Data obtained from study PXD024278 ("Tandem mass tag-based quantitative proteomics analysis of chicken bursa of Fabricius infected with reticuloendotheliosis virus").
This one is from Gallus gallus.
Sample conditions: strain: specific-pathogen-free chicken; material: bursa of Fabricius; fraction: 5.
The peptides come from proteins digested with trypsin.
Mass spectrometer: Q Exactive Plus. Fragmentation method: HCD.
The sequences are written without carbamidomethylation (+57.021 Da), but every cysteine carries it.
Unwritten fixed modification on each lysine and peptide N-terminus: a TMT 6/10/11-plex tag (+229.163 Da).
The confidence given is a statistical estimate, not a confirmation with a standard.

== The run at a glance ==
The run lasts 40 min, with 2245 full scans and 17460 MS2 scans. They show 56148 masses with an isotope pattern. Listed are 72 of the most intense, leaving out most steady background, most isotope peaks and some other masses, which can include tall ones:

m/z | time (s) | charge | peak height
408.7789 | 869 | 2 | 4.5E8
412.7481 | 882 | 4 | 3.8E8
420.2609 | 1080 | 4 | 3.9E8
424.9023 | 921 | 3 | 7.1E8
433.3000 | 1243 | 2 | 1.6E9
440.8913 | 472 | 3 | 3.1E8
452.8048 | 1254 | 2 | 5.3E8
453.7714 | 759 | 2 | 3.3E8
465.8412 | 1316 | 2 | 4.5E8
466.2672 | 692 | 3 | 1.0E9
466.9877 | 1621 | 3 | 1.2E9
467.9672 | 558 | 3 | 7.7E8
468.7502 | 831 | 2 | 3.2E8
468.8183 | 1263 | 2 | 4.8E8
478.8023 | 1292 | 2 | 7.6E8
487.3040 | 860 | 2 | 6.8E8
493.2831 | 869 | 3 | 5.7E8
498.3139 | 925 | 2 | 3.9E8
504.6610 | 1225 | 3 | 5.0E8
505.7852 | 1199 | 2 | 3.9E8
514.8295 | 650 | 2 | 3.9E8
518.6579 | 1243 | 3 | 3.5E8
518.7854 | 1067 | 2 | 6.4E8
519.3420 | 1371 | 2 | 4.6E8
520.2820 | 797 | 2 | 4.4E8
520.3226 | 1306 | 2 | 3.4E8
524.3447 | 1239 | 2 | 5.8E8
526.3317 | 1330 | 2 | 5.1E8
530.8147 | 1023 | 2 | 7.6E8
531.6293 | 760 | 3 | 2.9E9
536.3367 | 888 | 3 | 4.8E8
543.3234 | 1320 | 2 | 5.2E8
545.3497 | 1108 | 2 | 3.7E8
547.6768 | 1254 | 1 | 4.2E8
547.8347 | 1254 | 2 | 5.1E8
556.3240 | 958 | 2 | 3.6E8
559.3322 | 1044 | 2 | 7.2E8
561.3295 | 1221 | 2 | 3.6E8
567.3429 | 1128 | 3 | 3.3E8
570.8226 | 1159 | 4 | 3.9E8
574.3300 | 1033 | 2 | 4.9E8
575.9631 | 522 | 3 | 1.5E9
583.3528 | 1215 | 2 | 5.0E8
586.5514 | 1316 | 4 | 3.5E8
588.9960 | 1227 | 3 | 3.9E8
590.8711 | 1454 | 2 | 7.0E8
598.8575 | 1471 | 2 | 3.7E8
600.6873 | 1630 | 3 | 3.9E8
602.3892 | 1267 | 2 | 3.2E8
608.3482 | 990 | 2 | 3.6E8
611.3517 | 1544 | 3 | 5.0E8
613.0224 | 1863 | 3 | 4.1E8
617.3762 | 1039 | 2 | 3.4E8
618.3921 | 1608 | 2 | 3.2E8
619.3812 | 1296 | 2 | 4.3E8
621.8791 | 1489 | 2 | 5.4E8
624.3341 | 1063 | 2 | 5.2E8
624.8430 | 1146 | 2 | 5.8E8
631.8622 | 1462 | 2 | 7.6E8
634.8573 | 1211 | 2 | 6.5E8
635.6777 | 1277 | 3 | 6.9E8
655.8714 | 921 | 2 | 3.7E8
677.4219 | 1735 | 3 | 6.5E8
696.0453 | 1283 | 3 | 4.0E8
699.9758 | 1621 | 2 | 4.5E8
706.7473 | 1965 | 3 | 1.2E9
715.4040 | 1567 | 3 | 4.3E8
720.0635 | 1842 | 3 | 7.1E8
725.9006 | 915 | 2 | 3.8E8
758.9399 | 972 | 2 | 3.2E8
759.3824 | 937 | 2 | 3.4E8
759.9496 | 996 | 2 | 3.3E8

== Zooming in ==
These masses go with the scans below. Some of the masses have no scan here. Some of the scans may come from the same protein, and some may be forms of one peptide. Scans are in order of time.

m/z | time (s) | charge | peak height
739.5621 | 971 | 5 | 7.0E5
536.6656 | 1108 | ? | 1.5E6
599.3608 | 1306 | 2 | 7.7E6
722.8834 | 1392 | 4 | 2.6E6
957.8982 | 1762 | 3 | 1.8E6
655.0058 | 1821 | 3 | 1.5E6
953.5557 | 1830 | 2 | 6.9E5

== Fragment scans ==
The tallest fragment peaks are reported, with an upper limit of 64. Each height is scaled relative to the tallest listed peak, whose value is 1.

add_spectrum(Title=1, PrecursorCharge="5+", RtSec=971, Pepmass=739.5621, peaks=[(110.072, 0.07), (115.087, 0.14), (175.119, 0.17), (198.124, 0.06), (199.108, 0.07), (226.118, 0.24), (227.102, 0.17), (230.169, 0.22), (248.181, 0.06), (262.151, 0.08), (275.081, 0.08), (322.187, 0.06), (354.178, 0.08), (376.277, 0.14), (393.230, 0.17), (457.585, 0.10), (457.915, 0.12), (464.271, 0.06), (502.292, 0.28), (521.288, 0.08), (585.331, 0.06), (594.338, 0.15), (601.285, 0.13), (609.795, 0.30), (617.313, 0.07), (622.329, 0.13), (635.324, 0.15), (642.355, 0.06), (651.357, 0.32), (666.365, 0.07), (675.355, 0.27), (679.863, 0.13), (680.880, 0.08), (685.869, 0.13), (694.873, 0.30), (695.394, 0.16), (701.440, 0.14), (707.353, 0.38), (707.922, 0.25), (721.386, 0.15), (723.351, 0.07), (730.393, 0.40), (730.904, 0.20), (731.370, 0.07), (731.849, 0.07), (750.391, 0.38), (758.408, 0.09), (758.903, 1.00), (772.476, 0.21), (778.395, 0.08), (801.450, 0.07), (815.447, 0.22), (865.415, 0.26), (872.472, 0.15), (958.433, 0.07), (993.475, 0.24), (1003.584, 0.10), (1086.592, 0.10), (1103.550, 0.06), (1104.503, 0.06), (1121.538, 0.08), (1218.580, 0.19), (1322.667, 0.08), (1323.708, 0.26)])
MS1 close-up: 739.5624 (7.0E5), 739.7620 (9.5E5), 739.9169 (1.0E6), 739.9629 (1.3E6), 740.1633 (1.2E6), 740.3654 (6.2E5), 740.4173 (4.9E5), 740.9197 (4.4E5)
Best candidate: KSEAEPSNSAGLNCSATSPEPQQDGATQAFR (confident)
Interpreted peaks: y1 175.12, int(PQ-28) 198.12, int(EP-28) 199.11, int(PQ) 226.12, int(EP) 227.10, whole tag 230.17, int(NC) 275.08, y2 322.19, int(PQQ) 354.18, y3 393.23, b5(2+) 502.29, y4 521.29, b7-18(2+) 585.33, b7(2+) 594.34, y11-17(2+) 601.29, y11(2+) 609.80, y5 622.33, b8-18(2+) 642.36, b8(2+) 651.36, y6-18 675.36, b9-18(2+) 685.87, b9(2+) 694.87, b10-18(2+) 721.39, b10(2+) 730.39, y7 750.39, b11(2+) 758.90, b12(2+) 815.45, y8 865.42, b13(2+) 872.47, y9 993.48, b5 1003.58, y10-17 1104.50, y10 1121.54, y11 1218.58

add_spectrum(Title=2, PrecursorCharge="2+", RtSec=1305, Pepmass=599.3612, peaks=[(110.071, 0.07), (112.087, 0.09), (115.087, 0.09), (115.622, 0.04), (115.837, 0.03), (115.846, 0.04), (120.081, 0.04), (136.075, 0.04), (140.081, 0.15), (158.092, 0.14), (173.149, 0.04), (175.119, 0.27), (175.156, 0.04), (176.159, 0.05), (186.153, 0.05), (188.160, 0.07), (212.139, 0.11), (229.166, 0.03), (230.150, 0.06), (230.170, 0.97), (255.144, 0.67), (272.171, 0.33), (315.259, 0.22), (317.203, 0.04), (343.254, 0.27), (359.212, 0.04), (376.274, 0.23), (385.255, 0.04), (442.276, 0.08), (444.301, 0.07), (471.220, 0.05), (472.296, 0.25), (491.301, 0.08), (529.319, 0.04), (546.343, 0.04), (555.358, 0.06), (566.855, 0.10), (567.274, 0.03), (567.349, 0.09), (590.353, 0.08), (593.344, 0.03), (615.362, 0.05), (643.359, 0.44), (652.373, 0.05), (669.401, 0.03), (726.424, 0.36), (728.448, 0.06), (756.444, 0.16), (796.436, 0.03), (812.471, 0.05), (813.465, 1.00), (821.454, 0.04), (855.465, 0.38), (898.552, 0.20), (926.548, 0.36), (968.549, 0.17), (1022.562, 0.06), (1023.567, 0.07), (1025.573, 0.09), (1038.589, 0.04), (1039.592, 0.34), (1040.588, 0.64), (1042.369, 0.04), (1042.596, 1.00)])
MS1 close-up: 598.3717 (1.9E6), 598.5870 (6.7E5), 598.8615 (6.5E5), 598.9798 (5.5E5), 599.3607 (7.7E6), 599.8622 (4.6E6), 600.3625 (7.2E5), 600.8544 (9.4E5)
Best candidate: IEGNLGIPR (confident)
Interpreted peaks: imm. R-17 112.09, y1-17 158.09, y1 175.12, whole tag 230.17, y2-17 255.14, y2 272.17, a1 315.26, b1 343.25, y3 385.26, y4 442.28, a2 444.30, b2 472.30, b3 529.32, y5 555.36, parent-18(2+) 590.35, a4 615.36, b4 643.36, y6-17 652.37, y6 669.40, y7 726.42, a5 728.45, b5 756.44, b6-17 796.44, b6 813.47, y8 855.47, a7 898.55, b7 926.55

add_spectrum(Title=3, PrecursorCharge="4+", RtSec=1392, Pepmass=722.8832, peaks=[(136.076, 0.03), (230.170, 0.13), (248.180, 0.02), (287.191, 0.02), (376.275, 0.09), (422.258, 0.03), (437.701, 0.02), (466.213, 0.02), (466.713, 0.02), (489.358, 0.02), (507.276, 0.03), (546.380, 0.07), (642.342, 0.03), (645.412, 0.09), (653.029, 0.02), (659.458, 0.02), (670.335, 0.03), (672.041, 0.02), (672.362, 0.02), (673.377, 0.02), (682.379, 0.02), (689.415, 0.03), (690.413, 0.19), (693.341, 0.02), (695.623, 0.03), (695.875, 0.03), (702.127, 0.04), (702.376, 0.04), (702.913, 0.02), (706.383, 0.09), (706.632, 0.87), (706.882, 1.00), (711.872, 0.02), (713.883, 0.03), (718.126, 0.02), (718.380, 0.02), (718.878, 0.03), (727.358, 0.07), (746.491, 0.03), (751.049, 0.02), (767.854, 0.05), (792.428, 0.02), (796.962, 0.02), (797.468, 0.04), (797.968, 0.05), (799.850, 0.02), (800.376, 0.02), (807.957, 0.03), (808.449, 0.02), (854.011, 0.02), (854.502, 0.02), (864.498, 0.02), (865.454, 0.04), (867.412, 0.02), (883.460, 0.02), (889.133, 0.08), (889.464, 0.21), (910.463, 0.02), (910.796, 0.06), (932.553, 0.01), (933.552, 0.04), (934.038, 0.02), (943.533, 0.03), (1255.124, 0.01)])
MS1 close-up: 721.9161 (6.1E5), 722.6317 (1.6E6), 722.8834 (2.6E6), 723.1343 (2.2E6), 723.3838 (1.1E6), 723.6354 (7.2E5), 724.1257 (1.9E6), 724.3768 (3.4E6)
Best candidate: none found

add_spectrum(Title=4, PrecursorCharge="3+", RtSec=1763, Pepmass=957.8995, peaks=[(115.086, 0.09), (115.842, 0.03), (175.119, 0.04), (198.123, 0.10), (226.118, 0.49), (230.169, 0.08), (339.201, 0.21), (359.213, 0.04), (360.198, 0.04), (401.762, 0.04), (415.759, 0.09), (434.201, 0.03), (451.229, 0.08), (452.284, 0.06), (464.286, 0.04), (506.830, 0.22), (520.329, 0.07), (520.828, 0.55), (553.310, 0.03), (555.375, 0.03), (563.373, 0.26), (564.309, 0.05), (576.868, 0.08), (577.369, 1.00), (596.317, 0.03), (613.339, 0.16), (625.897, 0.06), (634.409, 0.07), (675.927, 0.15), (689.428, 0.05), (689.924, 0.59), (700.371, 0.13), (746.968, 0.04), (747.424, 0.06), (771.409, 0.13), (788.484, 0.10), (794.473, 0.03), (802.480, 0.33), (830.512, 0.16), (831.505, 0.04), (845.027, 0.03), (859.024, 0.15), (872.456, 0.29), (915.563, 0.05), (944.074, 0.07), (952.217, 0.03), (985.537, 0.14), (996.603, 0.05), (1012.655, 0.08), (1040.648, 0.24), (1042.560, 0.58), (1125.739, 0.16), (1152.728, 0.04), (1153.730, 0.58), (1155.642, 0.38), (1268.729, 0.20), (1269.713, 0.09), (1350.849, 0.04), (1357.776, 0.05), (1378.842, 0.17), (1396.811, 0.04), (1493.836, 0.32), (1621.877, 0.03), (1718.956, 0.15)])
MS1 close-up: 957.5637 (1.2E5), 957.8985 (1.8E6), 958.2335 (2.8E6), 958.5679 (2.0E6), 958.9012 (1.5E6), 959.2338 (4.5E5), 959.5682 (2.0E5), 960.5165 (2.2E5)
Best candidate: ENKPLIPQPQILGLTASPGVGGAR (confident)
Interpreted peaks: y1 175.12, int(PQ-28) 198.12, int(PQ) 226.12, whole tag 230.17, int(IPQ) 339.20, b1 359.21, y4 360.20, b3(2+) 415.76, int(PQPQ) 451.23, int(LIPQ) 452.28, b4(2+) 464.29, b5(2+) 520.83, int(PQPQI) 564.31, b6(2+) 577.37, y7-17 596.32, y7 613.34, b7(2+) 625.90, b8(2+) 689.92, y8 700.37, y16(2+) 747.42, y9 771.41, b10(2+) 802.48, b3 830.51, b11(2+) 859.02, y10 872.46, b12(2+) 915.56, b13(2+) 944.07, parent-17(3+) 952.22, y11 985.54, a5 1012.66, b5 1040.65, y12 1042.56, a6 1125.74, b6 1153.73, y13 1155.64, y14 1268.73, a8 1350.85, b8 1378.84, y16 1493.84, y18 1718.96

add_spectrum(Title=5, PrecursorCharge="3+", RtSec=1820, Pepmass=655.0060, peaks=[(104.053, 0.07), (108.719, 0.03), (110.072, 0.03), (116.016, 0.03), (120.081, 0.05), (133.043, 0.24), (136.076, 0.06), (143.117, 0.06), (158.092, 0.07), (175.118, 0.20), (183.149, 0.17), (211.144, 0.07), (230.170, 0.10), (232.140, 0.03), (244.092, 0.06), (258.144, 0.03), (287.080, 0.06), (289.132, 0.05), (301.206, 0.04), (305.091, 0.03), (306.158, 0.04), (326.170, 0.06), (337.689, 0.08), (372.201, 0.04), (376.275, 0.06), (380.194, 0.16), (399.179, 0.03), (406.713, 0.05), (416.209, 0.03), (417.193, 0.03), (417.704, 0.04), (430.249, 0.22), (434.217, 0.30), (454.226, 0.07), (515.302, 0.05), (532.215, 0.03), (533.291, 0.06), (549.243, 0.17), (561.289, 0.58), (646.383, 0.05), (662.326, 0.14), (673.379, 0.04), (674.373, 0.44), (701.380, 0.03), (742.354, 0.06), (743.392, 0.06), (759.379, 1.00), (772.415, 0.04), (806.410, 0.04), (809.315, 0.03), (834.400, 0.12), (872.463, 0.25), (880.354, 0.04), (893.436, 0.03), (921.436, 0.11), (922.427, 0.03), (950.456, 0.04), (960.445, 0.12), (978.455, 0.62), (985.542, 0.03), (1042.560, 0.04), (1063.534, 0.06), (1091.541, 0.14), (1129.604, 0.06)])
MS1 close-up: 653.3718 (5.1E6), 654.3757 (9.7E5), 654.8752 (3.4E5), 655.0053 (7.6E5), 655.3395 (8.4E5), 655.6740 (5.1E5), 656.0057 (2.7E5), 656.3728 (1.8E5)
Best candidate: AEMICSGILPIDQMR (confident)
Interpreted peaks: imm. M 104.05, imm. C(cam) 133.04, y1-17 158.09, y1 175.12, int(LP-28) 183.15, int(LP) 211.14, whole tag 230.17, int(DQ) 244.09, int(SGI) 258.14, int(CSG-18) 287.08, y2-17 289.13, b1 301.21, int(CSG) 305.09, y2 306.16, int(PID) 326.17, y6(2+) 380.19, y3-18 416.21, y3-17 417.19, b2 430.25, y3 434.22, int(PIDQ) 454.23, y4-17 532.22, a3 533.29, y4 549.24, b3 561.29, y5 662.33, b4 674.37, y6-17 742.35, y6 759.38, a5 806.41, b5 834.40, y7 872.46, a6 893.44, b6 921.44, a7 950.46, b7-18 960.45, b7 978.46, y8 985.54, y9 1042.56, b8 1091.54, y10 1129.60

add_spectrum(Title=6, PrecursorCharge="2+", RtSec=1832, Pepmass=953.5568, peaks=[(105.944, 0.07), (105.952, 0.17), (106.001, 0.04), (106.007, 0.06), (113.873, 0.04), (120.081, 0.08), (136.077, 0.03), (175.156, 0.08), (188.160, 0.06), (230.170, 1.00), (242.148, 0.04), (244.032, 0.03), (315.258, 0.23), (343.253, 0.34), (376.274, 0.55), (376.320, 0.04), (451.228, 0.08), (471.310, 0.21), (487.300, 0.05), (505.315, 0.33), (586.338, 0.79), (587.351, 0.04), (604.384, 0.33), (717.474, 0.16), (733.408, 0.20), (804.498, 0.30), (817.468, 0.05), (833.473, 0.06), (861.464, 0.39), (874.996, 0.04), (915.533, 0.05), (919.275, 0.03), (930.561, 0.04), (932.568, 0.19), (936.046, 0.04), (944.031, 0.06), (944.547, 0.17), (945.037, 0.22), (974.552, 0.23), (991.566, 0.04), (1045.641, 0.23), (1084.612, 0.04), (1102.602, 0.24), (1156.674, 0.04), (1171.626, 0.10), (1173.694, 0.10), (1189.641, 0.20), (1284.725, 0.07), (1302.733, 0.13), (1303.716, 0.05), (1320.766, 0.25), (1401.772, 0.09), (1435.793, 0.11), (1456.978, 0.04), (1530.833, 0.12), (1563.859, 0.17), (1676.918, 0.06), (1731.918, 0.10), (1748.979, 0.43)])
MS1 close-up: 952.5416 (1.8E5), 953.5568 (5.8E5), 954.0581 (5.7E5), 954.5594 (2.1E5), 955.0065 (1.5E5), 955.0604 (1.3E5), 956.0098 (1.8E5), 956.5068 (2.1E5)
Best candidate: IQDFQLQSIVEK (confident)
Interpreted peaks: imm. F 120.08, whole tag 230.17, int(QL) 242.15, a1 315.26, b1 343.25, y1 376.27, b2 471.31, y2-18 487.30, y2 505.32, b3 586.34, y8(2+) 587.35, y3 604.38, y4 717.47, b4 733.41, y5 804.50, a5 833.47, b5 861.46, y6-17 915.53, y6 932.57, parent-18(2+) 944.55, parent-17(2+) 945.04, b6 974.55, y7 1045.64, b7 1102.60, y8-17 1156.67, b8-18 1171.63, y8 1173.69, b8 1189.64, b9-18 1284.73, b9 1302.73, y9 1320.77, b10 1401.77, y10 1435.79, b11 1530.83, y11 1563.86

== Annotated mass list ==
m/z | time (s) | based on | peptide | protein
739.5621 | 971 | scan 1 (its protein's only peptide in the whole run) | KSEAEPSNSAGLNCSATSPEPQQDGATQAFR | UBE2J1 (rests on one peptide)
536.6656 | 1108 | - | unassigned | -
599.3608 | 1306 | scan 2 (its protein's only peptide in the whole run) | IEGNLGIPR | CDH13 (rests on one peptide)
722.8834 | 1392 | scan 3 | unassigned | -
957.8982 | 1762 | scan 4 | ENKPLIPQPQILGLTASPGVGGAR | IFIH1
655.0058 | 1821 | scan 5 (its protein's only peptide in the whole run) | AEMICSGILPIDQMR | LSG1 (rests on one peptide)
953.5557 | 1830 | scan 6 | IQDFQLQSIVEK | IFIH1

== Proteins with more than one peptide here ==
- Scans 4 and 6: 2 peptides of RNA helicase (IFIH1, A0A1D5P5I0). These scans cover residues 567-590 and 948-959 of its 1102 residues.